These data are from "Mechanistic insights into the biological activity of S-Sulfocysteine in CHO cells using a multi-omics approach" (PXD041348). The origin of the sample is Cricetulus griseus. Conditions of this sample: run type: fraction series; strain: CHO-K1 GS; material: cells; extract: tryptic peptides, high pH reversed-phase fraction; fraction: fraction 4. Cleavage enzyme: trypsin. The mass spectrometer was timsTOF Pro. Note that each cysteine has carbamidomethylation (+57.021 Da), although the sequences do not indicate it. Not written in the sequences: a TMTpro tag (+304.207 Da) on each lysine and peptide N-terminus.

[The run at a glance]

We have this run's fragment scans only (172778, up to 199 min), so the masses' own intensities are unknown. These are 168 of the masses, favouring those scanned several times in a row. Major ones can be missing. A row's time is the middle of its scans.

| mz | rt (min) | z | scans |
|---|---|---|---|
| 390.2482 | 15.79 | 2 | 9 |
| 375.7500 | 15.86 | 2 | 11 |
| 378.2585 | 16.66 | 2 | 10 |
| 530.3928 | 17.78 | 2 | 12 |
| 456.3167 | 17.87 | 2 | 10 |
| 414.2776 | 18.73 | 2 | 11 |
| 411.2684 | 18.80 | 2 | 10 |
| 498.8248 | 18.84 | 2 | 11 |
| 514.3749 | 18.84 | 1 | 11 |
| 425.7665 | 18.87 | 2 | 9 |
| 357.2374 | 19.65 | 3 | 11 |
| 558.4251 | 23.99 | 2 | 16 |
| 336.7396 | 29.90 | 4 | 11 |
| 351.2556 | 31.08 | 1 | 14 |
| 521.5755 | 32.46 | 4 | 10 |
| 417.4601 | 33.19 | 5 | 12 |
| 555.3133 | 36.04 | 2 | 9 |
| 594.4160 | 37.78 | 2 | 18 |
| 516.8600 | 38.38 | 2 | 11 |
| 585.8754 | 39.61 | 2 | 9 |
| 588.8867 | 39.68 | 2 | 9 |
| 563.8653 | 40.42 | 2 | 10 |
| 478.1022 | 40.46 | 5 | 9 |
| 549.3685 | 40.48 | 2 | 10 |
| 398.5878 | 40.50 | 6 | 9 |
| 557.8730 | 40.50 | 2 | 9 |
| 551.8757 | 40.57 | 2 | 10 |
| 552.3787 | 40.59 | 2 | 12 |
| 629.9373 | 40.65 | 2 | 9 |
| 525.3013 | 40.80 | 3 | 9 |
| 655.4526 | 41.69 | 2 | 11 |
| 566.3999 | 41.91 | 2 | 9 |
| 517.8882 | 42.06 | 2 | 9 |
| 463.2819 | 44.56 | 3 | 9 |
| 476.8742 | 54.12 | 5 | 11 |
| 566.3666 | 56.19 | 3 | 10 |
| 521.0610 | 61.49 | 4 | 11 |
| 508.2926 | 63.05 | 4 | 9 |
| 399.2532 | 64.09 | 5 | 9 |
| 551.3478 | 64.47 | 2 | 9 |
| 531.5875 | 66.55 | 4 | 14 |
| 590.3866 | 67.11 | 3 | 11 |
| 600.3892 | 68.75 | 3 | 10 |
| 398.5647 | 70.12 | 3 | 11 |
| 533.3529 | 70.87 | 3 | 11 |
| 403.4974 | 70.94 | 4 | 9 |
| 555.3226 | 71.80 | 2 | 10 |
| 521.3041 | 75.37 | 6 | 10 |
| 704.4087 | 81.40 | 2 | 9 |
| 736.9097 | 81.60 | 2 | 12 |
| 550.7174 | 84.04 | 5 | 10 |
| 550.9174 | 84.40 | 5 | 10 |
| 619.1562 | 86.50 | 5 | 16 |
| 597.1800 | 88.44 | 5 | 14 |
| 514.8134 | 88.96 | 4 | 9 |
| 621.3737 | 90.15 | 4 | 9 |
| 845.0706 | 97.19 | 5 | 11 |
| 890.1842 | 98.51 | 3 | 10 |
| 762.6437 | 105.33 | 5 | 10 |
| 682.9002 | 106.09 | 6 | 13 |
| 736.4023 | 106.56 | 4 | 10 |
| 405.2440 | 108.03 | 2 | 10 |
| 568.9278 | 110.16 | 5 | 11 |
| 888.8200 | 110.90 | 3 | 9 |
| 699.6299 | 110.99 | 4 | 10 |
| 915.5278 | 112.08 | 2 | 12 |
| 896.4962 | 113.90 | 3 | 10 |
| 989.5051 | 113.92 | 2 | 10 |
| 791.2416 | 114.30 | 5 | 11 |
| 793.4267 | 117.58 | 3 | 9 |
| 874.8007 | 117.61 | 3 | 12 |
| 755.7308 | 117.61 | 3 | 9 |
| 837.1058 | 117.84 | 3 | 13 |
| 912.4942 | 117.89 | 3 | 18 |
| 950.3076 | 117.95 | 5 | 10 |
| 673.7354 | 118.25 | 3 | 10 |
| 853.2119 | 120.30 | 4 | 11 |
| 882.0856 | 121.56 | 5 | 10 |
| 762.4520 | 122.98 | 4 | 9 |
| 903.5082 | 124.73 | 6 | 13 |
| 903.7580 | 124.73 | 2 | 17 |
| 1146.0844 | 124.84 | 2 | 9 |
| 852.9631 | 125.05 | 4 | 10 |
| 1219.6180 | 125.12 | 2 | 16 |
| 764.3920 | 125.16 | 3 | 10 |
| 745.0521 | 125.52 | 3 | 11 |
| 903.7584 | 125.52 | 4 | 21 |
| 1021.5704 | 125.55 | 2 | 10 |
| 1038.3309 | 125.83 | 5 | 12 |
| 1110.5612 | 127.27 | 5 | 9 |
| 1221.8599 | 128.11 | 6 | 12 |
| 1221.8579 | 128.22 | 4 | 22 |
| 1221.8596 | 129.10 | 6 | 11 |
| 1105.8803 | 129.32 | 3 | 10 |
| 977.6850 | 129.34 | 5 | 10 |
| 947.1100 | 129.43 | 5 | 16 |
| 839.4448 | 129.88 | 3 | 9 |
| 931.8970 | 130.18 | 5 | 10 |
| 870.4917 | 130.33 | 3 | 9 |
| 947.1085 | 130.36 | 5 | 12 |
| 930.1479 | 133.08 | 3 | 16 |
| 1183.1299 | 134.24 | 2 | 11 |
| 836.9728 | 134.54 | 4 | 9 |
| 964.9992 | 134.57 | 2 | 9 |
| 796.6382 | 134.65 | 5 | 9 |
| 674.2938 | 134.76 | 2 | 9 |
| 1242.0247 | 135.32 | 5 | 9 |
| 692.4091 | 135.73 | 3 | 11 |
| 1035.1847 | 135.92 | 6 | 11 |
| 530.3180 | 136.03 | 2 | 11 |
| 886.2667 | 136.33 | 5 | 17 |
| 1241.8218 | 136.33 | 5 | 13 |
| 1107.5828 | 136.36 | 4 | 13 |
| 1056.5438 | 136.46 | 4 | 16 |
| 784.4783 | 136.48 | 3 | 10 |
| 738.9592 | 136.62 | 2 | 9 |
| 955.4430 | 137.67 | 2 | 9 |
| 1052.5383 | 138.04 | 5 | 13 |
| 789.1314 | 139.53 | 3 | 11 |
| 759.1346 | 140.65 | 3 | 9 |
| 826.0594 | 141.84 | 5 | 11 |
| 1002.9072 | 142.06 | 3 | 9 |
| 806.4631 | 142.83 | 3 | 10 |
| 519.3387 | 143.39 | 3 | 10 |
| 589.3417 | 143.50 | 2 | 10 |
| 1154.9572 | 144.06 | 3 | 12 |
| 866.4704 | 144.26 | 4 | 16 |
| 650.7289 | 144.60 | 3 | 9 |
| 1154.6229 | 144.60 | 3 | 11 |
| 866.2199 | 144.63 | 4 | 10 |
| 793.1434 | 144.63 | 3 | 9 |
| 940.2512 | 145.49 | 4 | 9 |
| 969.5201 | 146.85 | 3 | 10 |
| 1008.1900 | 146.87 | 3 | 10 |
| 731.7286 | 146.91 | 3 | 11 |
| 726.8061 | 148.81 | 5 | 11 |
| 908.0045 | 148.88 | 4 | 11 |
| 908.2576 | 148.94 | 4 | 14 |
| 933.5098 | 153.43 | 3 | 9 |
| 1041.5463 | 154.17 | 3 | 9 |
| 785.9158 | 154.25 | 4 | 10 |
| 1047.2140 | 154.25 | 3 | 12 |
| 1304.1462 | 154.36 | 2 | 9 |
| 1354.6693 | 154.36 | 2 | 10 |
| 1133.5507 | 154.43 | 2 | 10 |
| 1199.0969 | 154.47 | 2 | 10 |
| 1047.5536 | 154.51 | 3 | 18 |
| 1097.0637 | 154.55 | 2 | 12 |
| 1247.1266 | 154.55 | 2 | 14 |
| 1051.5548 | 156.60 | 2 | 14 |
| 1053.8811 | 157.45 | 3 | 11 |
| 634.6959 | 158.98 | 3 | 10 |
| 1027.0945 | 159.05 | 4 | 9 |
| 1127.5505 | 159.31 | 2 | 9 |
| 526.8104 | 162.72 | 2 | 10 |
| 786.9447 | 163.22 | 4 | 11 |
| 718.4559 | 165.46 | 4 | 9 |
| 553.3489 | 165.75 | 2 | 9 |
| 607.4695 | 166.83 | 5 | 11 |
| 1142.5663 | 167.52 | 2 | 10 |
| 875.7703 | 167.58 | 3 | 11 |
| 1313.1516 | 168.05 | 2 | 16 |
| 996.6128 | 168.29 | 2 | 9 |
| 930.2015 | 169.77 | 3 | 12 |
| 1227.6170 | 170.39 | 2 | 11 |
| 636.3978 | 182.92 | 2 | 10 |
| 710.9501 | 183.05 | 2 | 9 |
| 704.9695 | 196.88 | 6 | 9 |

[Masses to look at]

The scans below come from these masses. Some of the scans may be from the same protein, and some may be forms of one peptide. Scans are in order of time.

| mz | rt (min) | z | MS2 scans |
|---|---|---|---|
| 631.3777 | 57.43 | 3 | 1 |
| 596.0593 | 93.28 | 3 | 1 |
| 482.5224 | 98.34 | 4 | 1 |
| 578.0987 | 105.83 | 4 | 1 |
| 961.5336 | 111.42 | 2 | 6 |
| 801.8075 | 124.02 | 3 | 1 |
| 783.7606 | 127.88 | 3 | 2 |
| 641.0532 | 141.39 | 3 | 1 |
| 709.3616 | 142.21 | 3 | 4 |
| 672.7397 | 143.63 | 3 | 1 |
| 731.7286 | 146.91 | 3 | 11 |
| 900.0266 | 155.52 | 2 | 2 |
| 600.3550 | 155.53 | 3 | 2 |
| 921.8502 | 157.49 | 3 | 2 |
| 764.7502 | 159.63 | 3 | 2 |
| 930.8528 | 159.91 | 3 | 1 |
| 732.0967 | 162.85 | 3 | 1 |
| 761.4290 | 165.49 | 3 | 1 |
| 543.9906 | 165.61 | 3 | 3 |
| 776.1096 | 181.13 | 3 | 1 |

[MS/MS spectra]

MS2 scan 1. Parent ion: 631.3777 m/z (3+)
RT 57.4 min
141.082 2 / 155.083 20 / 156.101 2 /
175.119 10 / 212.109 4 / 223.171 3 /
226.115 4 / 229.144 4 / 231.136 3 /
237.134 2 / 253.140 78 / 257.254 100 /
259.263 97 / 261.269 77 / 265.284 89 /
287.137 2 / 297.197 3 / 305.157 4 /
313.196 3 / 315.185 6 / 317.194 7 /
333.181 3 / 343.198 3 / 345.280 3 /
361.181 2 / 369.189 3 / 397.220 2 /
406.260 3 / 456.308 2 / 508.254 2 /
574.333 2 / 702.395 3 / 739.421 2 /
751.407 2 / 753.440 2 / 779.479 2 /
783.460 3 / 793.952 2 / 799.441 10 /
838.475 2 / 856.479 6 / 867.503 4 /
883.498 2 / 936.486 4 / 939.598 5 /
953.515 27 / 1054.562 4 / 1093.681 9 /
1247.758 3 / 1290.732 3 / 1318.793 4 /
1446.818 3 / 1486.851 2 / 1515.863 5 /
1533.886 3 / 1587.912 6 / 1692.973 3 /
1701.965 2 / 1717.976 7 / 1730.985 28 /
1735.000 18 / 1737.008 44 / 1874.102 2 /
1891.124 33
ID: TKTPGPGAQSALR, probability 90%
Protein: Small ribosomal subunit protein uS11 (RPS14, P62265)
Annotation: [(175.119, "y1+"), (574.333, "y5+"), (702.395, "y7+"), (799.441, "y8+"), (953.515, "y10+"), (1054.562, "y11+"), (1486.851, "y12+"), (406.260, "b1+"), (939.598, "b3+"), (1093.681, "b5+"), (1247.758, "b7+"), (1318.793, "b8+"), (1533.886, "b10+"), (1717.976, "b12+"), (936.486, "y10-NH3+"), (1515.863, "b10-H2O+"), (1587.912, "b11-NH3+"), (793.952, "b11-H2O++")]

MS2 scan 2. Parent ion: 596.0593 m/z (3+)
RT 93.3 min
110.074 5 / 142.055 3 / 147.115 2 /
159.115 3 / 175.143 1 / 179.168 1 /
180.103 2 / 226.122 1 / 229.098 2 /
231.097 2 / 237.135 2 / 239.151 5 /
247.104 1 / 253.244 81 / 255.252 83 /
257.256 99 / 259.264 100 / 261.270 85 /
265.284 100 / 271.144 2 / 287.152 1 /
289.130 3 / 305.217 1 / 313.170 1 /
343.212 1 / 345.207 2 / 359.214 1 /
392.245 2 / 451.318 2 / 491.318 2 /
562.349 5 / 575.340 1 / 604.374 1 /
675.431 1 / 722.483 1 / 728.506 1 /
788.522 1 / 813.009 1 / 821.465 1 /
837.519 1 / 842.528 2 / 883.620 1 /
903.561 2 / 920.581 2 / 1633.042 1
ID: SVALLDKK, probability 90%
Protein: Leucyl-cystinyl aminopeptidase (H671_2g6297, A0A061IDG6)
Annotation: [(451.318, "y1+"), (883.620, "y2+"), (392.245, "b1+"), (491.318, "b2+"), (562.349, "b3+"), (675.431, "b4+"), (788.522, "b5+"), (903.561, "b6+")]

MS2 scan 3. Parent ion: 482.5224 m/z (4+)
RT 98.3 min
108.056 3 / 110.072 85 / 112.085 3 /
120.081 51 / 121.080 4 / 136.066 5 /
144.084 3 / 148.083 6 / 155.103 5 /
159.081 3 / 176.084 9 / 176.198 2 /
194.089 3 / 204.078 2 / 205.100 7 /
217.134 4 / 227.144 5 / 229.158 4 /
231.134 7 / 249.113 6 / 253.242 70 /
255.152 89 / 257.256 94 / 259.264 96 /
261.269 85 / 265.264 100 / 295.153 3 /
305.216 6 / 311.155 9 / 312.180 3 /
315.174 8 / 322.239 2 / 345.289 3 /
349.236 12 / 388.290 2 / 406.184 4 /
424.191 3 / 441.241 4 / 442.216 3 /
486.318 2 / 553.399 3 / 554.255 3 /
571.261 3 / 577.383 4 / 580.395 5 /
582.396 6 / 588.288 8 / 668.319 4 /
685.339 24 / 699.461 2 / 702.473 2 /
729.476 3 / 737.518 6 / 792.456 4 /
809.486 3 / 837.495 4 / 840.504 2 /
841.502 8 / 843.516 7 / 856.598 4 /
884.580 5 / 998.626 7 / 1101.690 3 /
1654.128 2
ID: KFNMIPFEHR, probability 90%
Protein: Rho GTPase-activating protein 10 (Arhgap10, A0A8C2M883)
Annotation: [(312.180, "y2+"), (588.288, "y4+"), (685.339, "y5+"), (737.518, "b1+"), (884.580, "b2+"), (998.626, "b3+"), (295.153, "y2-NH3+"), (424.191, "y3-NH3+"), (571.261, "y4-NH3+"), (668.319, "y5-NH3+"), (856.598, "a2+"), (110.072, "H immonium"), (120.081, "F immonium"), (305.216, "whole tag")]

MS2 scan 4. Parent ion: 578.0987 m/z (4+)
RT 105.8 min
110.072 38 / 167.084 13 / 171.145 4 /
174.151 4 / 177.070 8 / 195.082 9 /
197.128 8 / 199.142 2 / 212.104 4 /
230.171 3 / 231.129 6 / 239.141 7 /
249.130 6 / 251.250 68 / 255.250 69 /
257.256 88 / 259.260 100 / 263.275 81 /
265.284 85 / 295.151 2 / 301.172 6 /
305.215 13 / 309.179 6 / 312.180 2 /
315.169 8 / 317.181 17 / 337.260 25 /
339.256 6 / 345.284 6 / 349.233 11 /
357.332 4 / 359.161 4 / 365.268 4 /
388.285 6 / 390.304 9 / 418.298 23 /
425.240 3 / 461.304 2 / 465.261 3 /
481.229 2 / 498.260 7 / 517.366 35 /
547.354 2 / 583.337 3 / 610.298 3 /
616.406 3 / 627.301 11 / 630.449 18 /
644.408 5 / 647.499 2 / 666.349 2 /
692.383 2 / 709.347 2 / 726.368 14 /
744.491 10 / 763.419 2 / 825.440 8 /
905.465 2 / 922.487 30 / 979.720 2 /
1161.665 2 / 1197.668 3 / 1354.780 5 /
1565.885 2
ID: IVLNPNKPVVEWHR, probability 99%
Protein: ADP-dependent glucokinase (Adpgk, G3HEJ5)
Annotation: [(312.180, "y2+"), (498.260, "y3+"), (627.301, "y4+"), (726.368, "y5+"), (825.440, "y6+"), (922.487, "y7+"), (1354.780, "y8+"), (1565.885, "y10+"), (418.298, "b1+"), (517.366, "b2+"), (630.449, "b3+"), (744.491, "b4+"), (295.151, "y2-NH3+"), (481.229, "y3-NH3+"), (709.347, "y5-NH3+"), (905.465, "y7-NH3+"), (390.304, "a1+"), (425.240, "internal-PVVE"), (644.408, "internal-PNK"), (110.072, "H immonium"), (305.215, "whole tag")]

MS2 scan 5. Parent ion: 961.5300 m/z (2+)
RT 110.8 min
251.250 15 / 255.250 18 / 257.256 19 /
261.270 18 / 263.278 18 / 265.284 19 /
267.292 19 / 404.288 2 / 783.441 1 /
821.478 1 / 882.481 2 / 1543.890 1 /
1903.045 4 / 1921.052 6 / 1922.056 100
ID: VTFMSAVSSQEK, probability 90%
Protein: Leucyl-cystinyl aminopeptidase (H671_2g6297, A0A061IDG6)
Annotation: [(882.481, "y5+"), (404.288, "b1+"), (783.441, "b4+"), (1922.056, "precursor+")]

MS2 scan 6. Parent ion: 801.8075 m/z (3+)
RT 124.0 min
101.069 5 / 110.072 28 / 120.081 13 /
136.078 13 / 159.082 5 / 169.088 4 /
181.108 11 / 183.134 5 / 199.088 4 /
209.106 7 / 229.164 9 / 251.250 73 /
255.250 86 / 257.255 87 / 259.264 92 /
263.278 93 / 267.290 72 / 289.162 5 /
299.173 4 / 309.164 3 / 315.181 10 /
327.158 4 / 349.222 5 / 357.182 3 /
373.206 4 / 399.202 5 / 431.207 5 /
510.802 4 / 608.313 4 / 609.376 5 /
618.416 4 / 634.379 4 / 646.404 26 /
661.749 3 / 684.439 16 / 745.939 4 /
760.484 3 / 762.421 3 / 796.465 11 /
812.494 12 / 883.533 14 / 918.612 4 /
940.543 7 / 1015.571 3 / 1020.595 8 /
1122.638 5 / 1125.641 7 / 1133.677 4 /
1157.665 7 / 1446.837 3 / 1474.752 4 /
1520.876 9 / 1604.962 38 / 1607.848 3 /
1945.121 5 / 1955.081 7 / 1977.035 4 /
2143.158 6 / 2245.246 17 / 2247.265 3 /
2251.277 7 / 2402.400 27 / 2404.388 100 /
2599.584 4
ID: LVEPQSQALLHAQPIVSIR, probability 90%
Protein: Amyloid beta precursor protein binding family B member 1 (Apbb1, A0A8C2MXM0)
Annotation: [(684.439, "y6+"), (812.494, "y7+"), (883.533, "y8+"), (1020.595, "y9+"), (510.802, "y9++"), (1133.677, "y10+"), (646.404, "b3+"), (1157.665, "b8+"), (1520.876, "b11+"), (796.465, "b12++"), (940.543, "b6-H2O+"), (618.416, "a3+"), (110.072, "H immonium")]

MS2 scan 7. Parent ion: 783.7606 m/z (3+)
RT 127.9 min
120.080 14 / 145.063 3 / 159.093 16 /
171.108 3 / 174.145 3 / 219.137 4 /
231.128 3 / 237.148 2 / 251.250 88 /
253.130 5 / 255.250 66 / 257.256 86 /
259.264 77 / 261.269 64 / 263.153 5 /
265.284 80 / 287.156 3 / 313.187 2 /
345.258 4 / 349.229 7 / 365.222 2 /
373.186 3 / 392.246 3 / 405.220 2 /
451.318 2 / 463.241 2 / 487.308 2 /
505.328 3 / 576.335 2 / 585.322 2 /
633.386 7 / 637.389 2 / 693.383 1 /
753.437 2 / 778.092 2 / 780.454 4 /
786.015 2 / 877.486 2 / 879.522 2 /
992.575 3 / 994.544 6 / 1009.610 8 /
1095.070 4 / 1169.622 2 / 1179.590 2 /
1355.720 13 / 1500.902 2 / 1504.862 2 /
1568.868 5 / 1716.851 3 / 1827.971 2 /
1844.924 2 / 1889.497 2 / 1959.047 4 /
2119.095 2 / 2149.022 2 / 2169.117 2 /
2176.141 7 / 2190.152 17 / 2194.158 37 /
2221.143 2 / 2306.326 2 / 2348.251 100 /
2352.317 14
ID: SIQFVDWCPTGFKVG, probability 80%
Protein: Tubulin alpha-1B chain (TUBA1B, P68361), if the peptide is right
Annotation: [(1009.610, "y7+"), (1169.622, "y8+"), (585.322, "y8++"), (1355.720, "y9+"), (1716.851, "y12+"), (1844.924, "y13+"), (392.246, "b1+"), (505.328, "b2+"), (633.386, "b3+"), (780.454, "b4+"), (879.522, "b5+"), (994.544, "b6+"), (992.575, "y7-NH3+"), (778.092, "precursor-NH3+++"), (120.080, "F immonium"), (159.093, "W immonium")]

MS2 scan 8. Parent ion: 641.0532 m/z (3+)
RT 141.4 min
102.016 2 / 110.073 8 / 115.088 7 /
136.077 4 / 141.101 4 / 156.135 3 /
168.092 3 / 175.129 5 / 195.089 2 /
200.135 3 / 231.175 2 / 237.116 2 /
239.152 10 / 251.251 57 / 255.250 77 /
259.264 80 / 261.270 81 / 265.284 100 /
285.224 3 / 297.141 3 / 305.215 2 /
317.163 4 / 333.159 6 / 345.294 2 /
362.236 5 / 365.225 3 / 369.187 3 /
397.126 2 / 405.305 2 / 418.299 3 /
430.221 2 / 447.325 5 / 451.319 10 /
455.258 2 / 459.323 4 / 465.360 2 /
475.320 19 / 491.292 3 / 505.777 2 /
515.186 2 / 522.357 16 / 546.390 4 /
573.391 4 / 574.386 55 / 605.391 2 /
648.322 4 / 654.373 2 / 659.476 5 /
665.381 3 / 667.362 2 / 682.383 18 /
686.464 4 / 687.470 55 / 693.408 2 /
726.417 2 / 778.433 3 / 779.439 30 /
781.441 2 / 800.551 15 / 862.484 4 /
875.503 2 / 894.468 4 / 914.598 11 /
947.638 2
ID: GLVLINIDPCAK, probability 99%
Protein: Protein NDRG3 (LOC100754366, A0A9J7G7Z1)
Annotation: [(451.319, "y1+"), (522.357, "y2+"), (682.383, "y3+"), (779.439, "y4+"), (894.468, "y5+"), (362.236, "b1+"), (475.320, "b2+"), (574.386, "b3+"), (687.470, "b4+"), (800.551, "b5+"), (914.598, "b6+"), (665.381, "y9-H2O++"), (447.325, "a2+"), (546.390, "a3+"), (659.476, "a4+"), (305.215, "whole tag")]

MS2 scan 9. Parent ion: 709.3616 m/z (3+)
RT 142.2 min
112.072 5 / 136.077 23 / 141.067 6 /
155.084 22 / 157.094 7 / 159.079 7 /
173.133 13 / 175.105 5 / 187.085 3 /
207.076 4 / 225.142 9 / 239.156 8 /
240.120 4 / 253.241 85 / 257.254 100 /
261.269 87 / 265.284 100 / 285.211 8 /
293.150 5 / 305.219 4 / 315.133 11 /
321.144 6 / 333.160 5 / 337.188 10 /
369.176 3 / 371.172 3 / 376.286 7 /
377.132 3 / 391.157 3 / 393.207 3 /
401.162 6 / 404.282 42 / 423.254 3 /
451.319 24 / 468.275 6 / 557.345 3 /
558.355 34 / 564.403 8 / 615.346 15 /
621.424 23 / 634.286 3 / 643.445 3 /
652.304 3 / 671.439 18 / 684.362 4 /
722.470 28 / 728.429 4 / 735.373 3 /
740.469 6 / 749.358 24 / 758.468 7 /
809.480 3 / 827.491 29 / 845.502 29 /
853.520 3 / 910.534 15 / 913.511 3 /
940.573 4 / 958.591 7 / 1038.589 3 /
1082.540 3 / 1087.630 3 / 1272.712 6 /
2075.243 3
ID: YFLQGMGYIPSASMTR, probability 90%
Protein: Protein NDRG3 (LOC100754366, A0A9J7G7Z1)
Annotation: [(652.304, "y6+"), (749.358, "y7+"), (1082.540, "y10+"), (468.275, "b1+"), (615.346, "b2+"), (728.429, "b3+"), (913.511, "b5+"), (634.286, "y6-H2O+"), (136.077, "Y immonium")]
Probable co-eluting peptide: VPGISSIEQGMTGLK (3+), giving y1+ 451.319, b3+ 558.355, y2+ 564.403, y3+ 621.424, b4+ 671.439, y4+ 722.470, b5+ 758.468, b6+ 845.502, y6+ 910.534, b7+ 958.591, y7+ 1038.589, b8+ 1087.630, b10+ 1272.712

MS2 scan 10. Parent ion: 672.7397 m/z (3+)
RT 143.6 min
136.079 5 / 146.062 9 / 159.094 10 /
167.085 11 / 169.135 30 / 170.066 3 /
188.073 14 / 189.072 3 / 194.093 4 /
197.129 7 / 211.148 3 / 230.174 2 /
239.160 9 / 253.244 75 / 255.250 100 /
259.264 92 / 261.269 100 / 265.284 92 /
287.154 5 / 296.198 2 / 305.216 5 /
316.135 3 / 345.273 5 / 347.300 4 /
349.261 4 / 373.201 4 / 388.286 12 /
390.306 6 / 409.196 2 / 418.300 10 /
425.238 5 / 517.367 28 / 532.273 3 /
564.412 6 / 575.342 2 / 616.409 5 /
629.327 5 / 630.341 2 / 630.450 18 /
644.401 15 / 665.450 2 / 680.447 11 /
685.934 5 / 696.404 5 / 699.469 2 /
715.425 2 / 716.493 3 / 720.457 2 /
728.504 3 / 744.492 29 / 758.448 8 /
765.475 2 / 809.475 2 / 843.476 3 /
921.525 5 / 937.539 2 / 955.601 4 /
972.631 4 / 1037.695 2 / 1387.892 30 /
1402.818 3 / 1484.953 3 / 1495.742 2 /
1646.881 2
Compared with scan 4, this peptide measures about 293.17 Da lighter. Shared peaks include that scan's b1+, b2+, b3+ and b4+. Shifted by that mass: that scan's y6+ to 532.273 (y4+ here), y7+ to 629.327 (y5+ here).
ID: IVLNPNKPVVEW, probability 99%
Protein: ADP-dependent glucokinase (Adpgk, G3HEJ5)
Annotation: [(532.273, "y4+"), (629.327, "y5+"), (418.300, "b1+"), (517.367, "b2+"), (630.450, "b3+"), (744.492, "b4+"), (955.601, "b6+"), (1387.892, "b7+"), (1484.953, "b8+"), (316.135, "y2-H2O+"), (685.934, "b7-NH3++"), (390.306, "a1+"), (159.094, "W immonium"), (305.216, "whole tag")]

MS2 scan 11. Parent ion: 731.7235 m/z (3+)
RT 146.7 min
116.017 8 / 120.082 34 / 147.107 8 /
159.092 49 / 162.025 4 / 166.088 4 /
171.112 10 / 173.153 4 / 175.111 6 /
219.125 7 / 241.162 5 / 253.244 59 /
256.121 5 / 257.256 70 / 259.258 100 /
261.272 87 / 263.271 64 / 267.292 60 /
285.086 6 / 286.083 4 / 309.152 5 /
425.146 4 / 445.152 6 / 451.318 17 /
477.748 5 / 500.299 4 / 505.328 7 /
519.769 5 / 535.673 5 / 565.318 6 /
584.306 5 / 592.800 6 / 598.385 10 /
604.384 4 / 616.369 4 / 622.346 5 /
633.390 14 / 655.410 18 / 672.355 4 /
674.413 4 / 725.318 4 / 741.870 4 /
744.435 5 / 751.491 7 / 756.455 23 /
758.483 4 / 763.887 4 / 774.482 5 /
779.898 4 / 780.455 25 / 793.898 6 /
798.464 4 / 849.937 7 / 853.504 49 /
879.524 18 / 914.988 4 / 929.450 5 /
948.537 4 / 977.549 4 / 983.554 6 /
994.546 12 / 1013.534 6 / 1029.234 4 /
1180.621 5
ID: SIQFVDWCPTGFK, probability 99%
Protein: Tubulin alpha-1B chain (TUBA1B, P68361)
Annotation: [(451.318, "y1+"), (598.385, "y2+"), (655.410, "y3+"), (756.455, "y4+"), (853.504, "y5+"), (1013.534, "y6+"), (505.328, "b2+"), (633.390, "b3+"), (780.455, "b4+"), (879.524, "b5+"), (994.546, "b6+"), (1180.621, "b7+"), (616.369, "b3-NH3+"), (120.082, "F immonium"), (159.092, "W immonium")]

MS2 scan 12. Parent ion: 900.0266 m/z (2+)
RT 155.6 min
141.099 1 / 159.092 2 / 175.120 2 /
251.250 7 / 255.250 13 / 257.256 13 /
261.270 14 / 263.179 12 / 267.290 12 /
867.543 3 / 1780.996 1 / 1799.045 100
ID: LAAAWDALIVQPAR, probability 60%
Protein: ADP-dependent glucokinase (Adpgk, G3HEJ5), if the peptide is right
Annotation: [(175.120, "y1+"), (867.543, "y8+"), (1799.045, "precursor+"), (159.092, "W immonium")]

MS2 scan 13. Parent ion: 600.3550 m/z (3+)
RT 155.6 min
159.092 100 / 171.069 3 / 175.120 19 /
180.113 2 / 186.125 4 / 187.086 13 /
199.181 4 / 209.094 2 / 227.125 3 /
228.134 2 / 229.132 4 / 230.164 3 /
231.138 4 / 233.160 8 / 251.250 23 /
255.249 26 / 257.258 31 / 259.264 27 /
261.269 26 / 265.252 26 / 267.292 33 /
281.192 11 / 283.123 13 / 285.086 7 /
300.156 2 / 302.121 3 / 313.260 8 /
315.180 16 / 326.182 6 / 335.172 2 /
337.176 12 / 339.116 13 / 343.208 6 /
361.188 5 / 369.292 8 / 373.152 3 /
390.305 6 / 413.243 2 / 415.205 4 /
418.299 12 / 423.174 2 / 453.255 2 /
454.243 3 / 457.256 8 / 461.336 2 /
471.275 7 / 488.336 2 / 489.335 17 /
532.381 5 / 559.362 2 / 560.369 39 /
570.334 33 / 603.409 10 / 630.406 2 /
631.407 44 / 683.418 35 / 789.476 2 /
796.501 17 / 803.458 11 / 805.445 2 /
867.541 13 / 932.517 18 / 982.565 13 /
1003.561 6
ID: LAAAWDALIVQPAR, probability 99%
Protein: ADP-dependent glucokinase (Adpgk, G3HEJ5)
Annotation: [(175.120, "y1+"), (343.208, "y3+"), (570.334, "y5+"), (683.418, "y6+"), (796.501, "y7+"), (867.541, "y8+"), (982.565, "y9+"), (418.299, "b1+"), (489.335, "b2+"), (560.369, "b3+"), (631.407, "b4+"), (932.517, "b6+"), (1003.561, "b7+"), (229.132, "y2-NH3+"), (326.182, "y3-NH3+"), (453.255, "y4-H2O+"), (454.243, "y4-NH3+"), (390.305, "a1+"), (461.336, "a2+"), (532.381, "a3+"), (228.134, "internal-VQ"), (300.156, "internal-DAL"), (373.152, "internal-AWD"), (159.092, "W immonium")]

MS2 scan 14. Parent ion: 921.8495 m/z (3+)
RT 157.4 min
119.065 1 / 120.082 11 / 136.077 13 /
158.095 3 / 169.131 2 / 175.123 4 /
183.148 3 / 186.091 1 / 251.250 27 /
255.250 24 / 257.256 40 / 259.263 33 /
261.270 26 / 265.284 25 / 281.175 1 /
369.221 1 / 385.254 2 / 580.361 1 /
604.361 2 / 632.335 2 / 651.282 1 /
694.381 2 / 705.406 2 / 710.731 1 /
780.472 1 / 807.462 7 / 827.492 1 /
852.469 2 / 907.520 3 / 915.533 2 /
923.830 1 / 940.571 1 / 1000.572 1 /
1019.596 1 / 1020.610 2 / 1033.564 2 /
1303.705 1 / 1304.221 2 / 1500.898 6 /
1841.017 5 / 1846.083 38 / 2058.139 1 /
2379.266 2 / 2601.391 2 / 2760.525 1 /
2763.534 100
ID: EGITFYFTPVLVCKDPIR, probability 90%
Protein: ADP-dependent glucokinase (Adpgk, G3HEJ5)
Annotation: [(385.254, "y3+"), (1500.898, "y10+"), (604.361, "b3+"), (705.406, "b4+"), (852.469, "b5+"), (2379.266, "b15+"), (158.095, "y1-NH3+"), (2763.534, "precursor+"), (120.082, "F immonium"), (136.077, "Y immonium")]

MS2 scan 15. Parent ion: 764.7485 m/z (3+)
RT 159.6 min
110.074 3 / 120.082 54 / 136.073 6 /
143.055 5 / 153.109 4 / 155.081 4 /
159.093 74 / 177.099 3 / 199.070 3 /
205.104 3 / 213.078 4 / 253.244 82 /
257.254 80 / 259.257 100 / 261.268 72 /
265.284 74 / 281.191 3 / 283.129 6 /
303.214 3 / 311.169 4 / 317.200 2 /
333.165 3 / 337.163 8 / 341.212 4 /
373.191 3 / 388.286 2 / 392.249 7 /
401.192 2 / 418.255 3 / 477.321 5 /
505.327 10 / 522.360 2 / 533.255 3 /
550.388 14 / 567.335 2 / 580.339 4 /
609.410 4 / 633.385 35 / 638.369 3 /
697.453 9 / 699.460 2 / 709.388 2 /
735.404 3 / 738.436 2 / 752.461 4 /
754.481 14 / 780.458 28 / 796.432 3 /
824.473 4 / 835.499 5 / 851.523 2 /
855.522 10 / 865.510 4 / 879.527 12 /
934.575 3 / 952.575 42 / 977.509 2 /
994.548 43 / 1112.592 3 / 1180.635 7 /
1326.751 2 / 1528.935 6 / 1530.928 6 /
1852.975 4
Compared with scan 11, the neutral mass is about 99.07 Da heavier. Recurring here: that scan's b2+, b3+, b4+, b5+, b6+ and b7+. Shifted by that mass: that scan's y1+ to 550.388 (y2+ here), y2+ to 697.453 (y3+ here), y3+ to 754.481 (y4+ here), y4+ to 855.522 (y5+ here), y5+ to 952.575 (y6+ here).
ID: SIQFVDWCPTGFKV, probability 99%
Protein: Tubulin alpha-1B chain (TUBA1B, P68361)
Annotation: [(550.388, "y2+"), (697.453, "y3+"), (754.481, "y4+"), (855.522, "y5+"), (952.575, "y6+"), (1112.592, "y7+"), (392.249, "b1+"), (505.327, "b2+"), (633.385, "b3+"), (780.458, "b4+"), (879.527, "b5+"), (994.548, "b6+"), (1180.635, "b7+"), (934.575, "y6-H2O+"), (977.509, "b6-NH3+"), (752.461, "a4+"), (851.523, "a5+"), (835.499, "internal-PTGFK"), (120.082, "F immonium"), (159.093, "W immonium")]

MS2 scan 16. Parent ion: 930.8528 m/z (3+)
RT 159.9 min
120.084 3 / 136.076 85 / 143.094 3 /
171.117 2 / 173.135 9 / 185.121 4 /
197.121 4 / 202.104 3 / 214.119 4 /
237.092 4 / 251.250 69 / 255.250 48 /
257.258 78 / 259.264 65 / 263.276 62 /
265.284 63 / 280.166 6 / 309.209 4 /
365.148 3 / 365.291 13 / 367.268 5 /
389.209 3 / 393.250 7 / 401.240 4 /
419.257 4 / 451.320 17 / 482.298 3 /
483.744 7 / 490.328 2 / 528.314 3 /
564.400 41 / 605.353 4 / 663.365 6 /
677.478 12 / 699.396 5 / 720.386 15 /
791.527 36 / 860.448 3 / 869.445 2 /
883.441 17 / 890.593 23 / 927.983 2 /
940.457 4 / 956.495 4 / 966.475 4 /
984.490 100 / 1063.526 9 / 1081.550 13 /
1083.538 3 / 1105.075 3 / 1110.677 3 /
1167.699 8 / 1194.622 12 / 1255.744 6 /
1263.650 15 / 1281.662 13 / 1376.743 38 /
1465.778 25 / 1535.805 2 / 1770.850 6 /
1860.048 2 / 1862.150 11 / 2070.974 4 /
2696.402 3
ID: NVSDYTPLSLAASGGYVNIIK, probability 99%
Protein: Ankyrin repeat and KH domain-containing protein 1 isoform X2 (LOC100756474, A0A9J7FG97)
Annotation: [(451.320, "y1+"), (564.400, "y2+"), (677.478, "y3+"), (791.527, "y4+"), (890.593, "y5+"), (1110.677, "y7+"), (1167.699, "y8+"), (419.257, "b1+"), (605.353, "b3+"), (720.386, "b4+"), (883.441, "b5+"), (984.490, "b6+"), (1081.550, "b7+"), (1194.622, "b8+"), (1281.662, "b9+"), (1465.778, "b11+"), (966.475, "b6-H2O+"), (1063.526, "b7-H2O+"), (1263.650, "b9-H2O+"), (1376.743, "b10-H2O+"), (490.328, "a2+"), (956.495, "a6+"), (214.119, "internal-VN"), (482.298, "internal-PLSLA"), (136.076, "Y immonium")]

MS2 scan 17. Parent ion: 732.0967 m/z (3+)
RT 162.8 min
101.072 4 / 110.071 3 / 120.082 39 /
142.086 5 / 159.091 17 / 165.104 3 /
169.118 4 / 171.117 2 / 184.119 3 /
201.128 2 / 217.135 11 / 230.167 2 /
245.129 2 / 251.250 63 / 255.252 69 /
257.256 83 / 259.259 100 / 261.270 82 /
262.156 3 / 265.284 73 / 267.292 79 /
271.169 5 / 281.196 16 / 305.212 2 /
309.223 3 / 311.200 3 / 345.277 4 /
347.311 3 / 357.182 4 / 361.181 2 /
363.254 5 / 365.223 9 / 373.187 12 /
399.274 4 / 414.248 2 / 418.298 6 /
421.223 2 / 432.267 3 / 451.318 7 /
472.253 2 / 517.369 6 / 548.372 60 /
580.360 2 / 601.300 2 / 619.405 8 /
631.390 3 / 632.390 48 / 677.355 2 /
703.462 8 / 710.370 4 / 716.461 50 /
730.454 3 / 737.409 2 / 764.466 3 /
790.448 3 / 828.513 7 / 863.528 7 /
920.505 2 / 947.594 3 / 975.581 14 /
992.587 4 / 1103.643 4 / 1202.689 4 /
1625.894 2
ID: LVDVPFQVEFPAPK, probability 99%
Protein: Amyloid beta precursor protein binding family B member 1 (Apbb1, A0A8C2MXM0)
Annotation: [(451.318, "y1+"), (548.372, "y2+"), (619.405, "y3+"), (716.461, "y4+"), (863.528, "y5+"), (432.267, "y5++"), (418.298, "b1+"), (517.369, "b2+"), (632.390, "b3+"), (828.513, "b5+"), (975.581, "b6+"), (1103.643, "b7+"), (373.187, "internal-PFQ"), (472.253, "internal-VPFQ"), (601.300, "internal-PFQVE"), (101.072, "Q immonium"), (120.082, "F immonium"), (305.212, "whole tag")]

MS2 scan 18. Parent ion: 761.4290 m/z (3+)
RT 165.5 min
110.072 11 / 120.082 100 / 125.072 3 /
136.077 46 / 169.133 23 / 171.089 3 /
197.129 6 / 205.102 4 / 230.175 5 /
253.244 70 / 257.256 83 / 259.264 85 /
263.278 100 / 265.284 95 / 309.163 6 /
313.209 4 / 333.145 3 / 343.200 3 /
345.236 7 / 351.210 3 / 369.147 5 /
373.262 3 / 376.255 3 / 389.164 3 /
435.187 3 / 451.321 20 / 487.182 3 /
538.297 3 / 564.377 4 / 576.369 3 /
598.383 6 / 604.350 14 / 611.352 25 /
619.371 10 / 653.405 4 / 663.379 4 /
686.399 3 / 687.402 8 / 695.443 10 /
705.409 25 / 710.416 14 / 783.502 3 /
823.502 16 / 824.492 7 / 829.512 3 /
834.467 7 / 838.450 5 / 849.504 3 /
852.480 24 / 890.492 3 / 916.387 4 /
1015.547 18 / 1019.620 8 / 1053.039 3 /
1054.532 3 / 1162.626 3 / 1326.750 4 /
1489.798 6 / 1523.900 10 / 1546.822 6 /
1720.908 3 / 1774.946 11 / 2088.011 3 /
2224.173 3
Against scan 14, this peptide measures about 481.26 Da lighter. The peaks in common include that scan's b4+ and b5+. Moved by the same mass: that scan's y10+ to 1019.620 (y6+ here).
ID: EGITFYFTPVLVCK, probability 99%
Protein: ADP-dependent glucokinase (Adpgk, G3HEJ5)
Annotation: [(451.321, "y1+"), (611.352, "y2+"), (710.416, "y3+"), (823.502, "y4+"), (1019.620, "y6+"), (705.409, "b4+"), (852.480, "b5+"), (1015.547, "b6+"), (1162.626, "b7+"), (1774.946, "y12-NH3+"), (687.402, "b4-H2O+"), (834.467, "b5-H2O+"), (576.369, "a3+"), (120.082, "F immonium"), (136.077, "Y immonium")]
Probable co-eluting peptide: SINPLGGFVHYGEVTNDFVMLK (4+), giving b3+ 619.371, y3+ 695.443, b5+ 829.512, b10+ 1326.750

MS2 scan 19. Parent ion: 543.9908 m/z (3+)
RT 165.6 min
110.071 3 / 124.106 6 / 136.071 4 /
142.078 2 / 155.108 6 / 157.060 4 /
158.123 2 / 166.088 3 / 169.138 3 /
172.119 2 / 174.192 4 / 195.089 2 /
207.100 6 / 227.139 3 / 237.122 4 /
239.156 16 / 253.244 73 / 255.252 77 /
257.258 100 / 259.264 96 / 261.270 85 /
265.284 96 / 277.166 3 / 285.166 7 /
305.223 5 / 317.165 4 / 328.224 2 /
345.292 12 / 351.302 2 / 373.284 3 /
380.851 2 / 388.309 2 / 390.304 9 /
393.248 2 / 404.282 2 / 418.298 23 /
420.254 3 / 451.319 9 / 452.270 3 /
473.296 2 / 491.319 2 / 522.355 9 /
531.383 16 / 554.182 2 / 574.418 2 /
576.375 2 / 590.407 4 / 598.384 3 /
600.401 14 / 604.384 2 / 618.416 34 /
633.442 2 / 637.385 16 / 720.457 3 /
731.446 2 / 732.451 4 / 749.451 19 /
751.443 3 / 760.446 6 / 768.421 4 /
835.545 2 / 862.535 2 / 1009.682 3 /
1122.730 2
ID: LLSMLMDAK, probability 99%
Protein: Rho GTPase-activating protein 10 (Arhgap10, A0A8C2M883)
Annotation: [(451.319, "y1+"), (522.355, "y2+"), (637.385, "y3+"), (768.421, "y4+"), (418.298, "b1+"), (531.383, "b2+"), (618.416, "b3+"), (749.451, "b4+"), (862.535, "b5+"), (600.401, "b3-H2O+"), (731.446, "b4-H2O+"), (390.304, "a1+")]

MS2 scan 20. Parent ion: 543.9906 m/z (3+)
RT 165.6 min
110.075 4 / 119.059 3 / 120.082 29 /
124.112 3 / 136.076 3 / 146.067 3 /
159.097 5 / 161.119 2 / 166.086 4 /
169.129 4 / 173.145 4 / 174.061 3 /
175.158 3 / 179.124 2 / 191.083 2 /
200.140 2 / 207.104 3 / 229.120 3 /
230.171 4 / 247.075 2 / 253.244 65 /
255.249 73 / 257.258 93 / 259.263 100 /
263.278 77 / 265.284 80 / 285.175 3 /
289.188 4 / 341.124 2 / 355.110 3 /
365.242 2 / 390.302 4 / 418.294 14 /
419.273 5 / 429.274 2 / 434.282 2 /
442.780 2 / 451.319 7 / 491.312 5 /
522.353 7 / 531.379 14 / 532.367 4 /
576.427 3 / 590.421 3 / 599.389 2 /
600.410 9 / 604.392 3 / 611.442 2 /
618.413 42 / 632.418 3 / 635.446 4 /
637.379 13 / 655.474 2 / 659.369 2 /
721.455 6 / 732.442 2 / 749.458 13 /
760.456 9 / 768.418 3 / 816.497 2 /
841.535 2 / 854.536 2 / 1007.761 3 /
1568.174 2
Same precursor as scan 19 and at about the same time. The peaks in common include that scan's b1+, b2+, b3+, b4+, y1+, y2+, y3+ and y4+.
ID: LLSMLMDAK, probability 99%
Protein: Rho GTPase-activating protein 10 (Arhgap10, A0A8C2M883)
Annotation: [(451.319, "y1+"), (522.353, "y2+"), (637.379, "y3+"), (768.418, "y4+"), (418.294, "b1+"), (531.379, "b2+"), (618.413, "b3+"), (749.458, "b4+"), (390.302, "a1+"), (590.421, "a3+"), (721.455, "a4+")]

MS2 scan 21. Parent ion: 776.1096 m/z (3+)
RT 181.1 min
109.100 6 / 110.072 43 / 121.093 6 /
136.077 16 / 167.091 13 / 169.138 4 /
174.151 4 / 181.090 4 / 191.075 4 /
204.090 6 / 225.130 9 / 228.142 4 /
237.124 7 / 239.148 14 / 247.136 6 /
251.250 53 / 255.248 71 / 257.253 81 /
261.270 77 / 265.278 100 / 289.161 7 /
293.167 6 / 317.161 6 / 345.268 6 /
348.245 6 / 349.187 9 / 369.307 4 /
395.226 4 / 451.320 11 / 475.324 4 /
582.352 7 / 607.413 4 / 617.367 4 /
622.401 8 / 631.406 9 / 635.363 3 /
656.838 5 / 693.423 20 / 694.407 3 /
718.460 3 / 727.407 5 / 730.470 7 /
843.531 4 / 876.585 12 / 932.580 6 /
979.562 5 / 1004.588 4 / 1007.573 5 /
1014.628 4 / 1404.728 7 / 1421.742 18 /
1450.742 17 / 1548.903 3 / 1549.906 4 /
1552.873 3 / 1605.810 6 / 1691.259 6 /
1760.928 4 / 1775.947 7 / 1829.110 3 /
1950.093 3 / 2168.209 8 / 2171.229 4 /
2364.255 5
ID: VAVGVNACVDVVISGMK, probability 65%
Protein: ADP-dependent glucokinase (Adpgk, G3HEJ5), if the peptide is right
Annotation: [(451.320, "y1+"), (582.352, "y2+"), (475.324, "b2+"), (631.406, "b4+"), (730.470, "b5+"), (617.367, "y9-H2O++")]

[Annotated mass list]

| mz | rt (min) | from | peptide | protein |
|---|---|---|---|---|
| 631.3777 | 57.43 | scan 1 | TKTPGPGAQSALR | RPS14 |
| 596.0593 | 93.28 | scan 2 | SVALLDKK | Leucyl-cystinyl aminopeptidase (A0A061IDG6) |
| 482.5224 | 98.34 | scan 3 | KFNMIPFEHR | Arhgap10 |
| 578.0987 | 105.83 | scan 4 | IVLNPNKPVVEWHR | Adpgk |
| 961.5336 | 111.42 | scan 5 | VTFMSAVSSQEK | Leucyl-cystinyl aminopeptidase (A0A061IDG6) |
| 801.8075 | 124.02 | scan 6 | LVEPQSQALLHAQPIVSIR | Apbb1 |
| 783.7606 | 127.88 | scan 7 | SIQFVDWCPTGFKVG (uncertain) | TUBA1B, if the peptide is right |
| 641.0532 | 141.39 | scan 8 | GLVLINIDPCAK | Protein NDRG3 (A0A9J7G7Z1) |
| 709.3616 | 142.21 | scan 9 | YFLQGMGYIPSASMTR | Protein NDRG3 (A0A9J7G7Z1) |
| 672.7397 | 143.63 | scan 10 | IVLNPNKPVVEW | Adpgk |
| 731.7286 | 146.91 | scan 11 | SIQFVDWCPTGFK | TUBA1B |
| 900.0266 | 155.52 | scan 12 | LAAAWDALIVQPAR (uncertain) | Adpgk, if the peptide is right |
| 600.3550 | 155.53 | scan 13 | LAAAWDALIVQPAR | Adpgk |
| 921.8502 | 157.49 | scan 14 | EGITFYFTPVLVCKDPIR | Adpgk |
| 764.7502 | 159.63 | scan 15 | SIQFVDWCPTGFKV | TUBA1B |
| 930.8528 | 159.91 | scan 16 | NVSDYTPLSLAASGGYVNIIK | Ankyrin repeat and KH domain-containing protein 1 isoform X2 (A0A9J7FG97) |
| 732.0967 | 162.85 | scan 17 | LVDVPFQVEFPAPK | Apbb1 |
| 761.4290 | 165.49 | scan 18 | EGITFYFTPVLVCK | Adpgk |
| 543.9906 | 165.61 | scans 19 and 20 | LLSMLMDAK | Arhgap10 |
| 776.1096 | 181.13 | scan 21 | VAVGVNACVDVVISGMK (uncertain) | Adpgk, if the peptide is right |

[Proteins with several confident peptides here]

- Scans 2 and 5: 2 peptides of Leucyl-cystinyl aminopeptidase (H671_2g6297, A0A061IDG6). These scans cover residues 253-264 and 704-711 of its 1059 residues.
- Scans 3, 19 and 20: 2 peptides of Rho GTPase-activating protein 10 (Arhgap10, A0A8C2M883). These scans cover residues 299-308 and 429-437 of its 786 residues.
- Scans 4, 10, 13, 14 and 18: 5 peptides of ADP-dependent glucokinase (Adpgk, G3HEJ5). These scans cover residues 57-70 and 444-475 of its 496 residues. Scans 12 and 21 may belong here too.
- Scans 6 and 17: 2 peptides of Amyloid beta precursor protein binding family B member 1 (Apbb1, A0A8C2MXM0). These scans cover residues 433-451 and 523-536 of its 710 residues.
- Scans 8 and 9: 2 peptides of Protein NDRG3 (LOC100754366, A0A9J7G7Z1). These scans cover residues 157-168 and 308-323 of its 375 residues.
- Scans 11 and 15: 2 peptides of Tubulin alpha-1B chain (TUBA1B, P68361). These scans cover residues 340-353 of its 451 residues. Scan 7 may belong here too.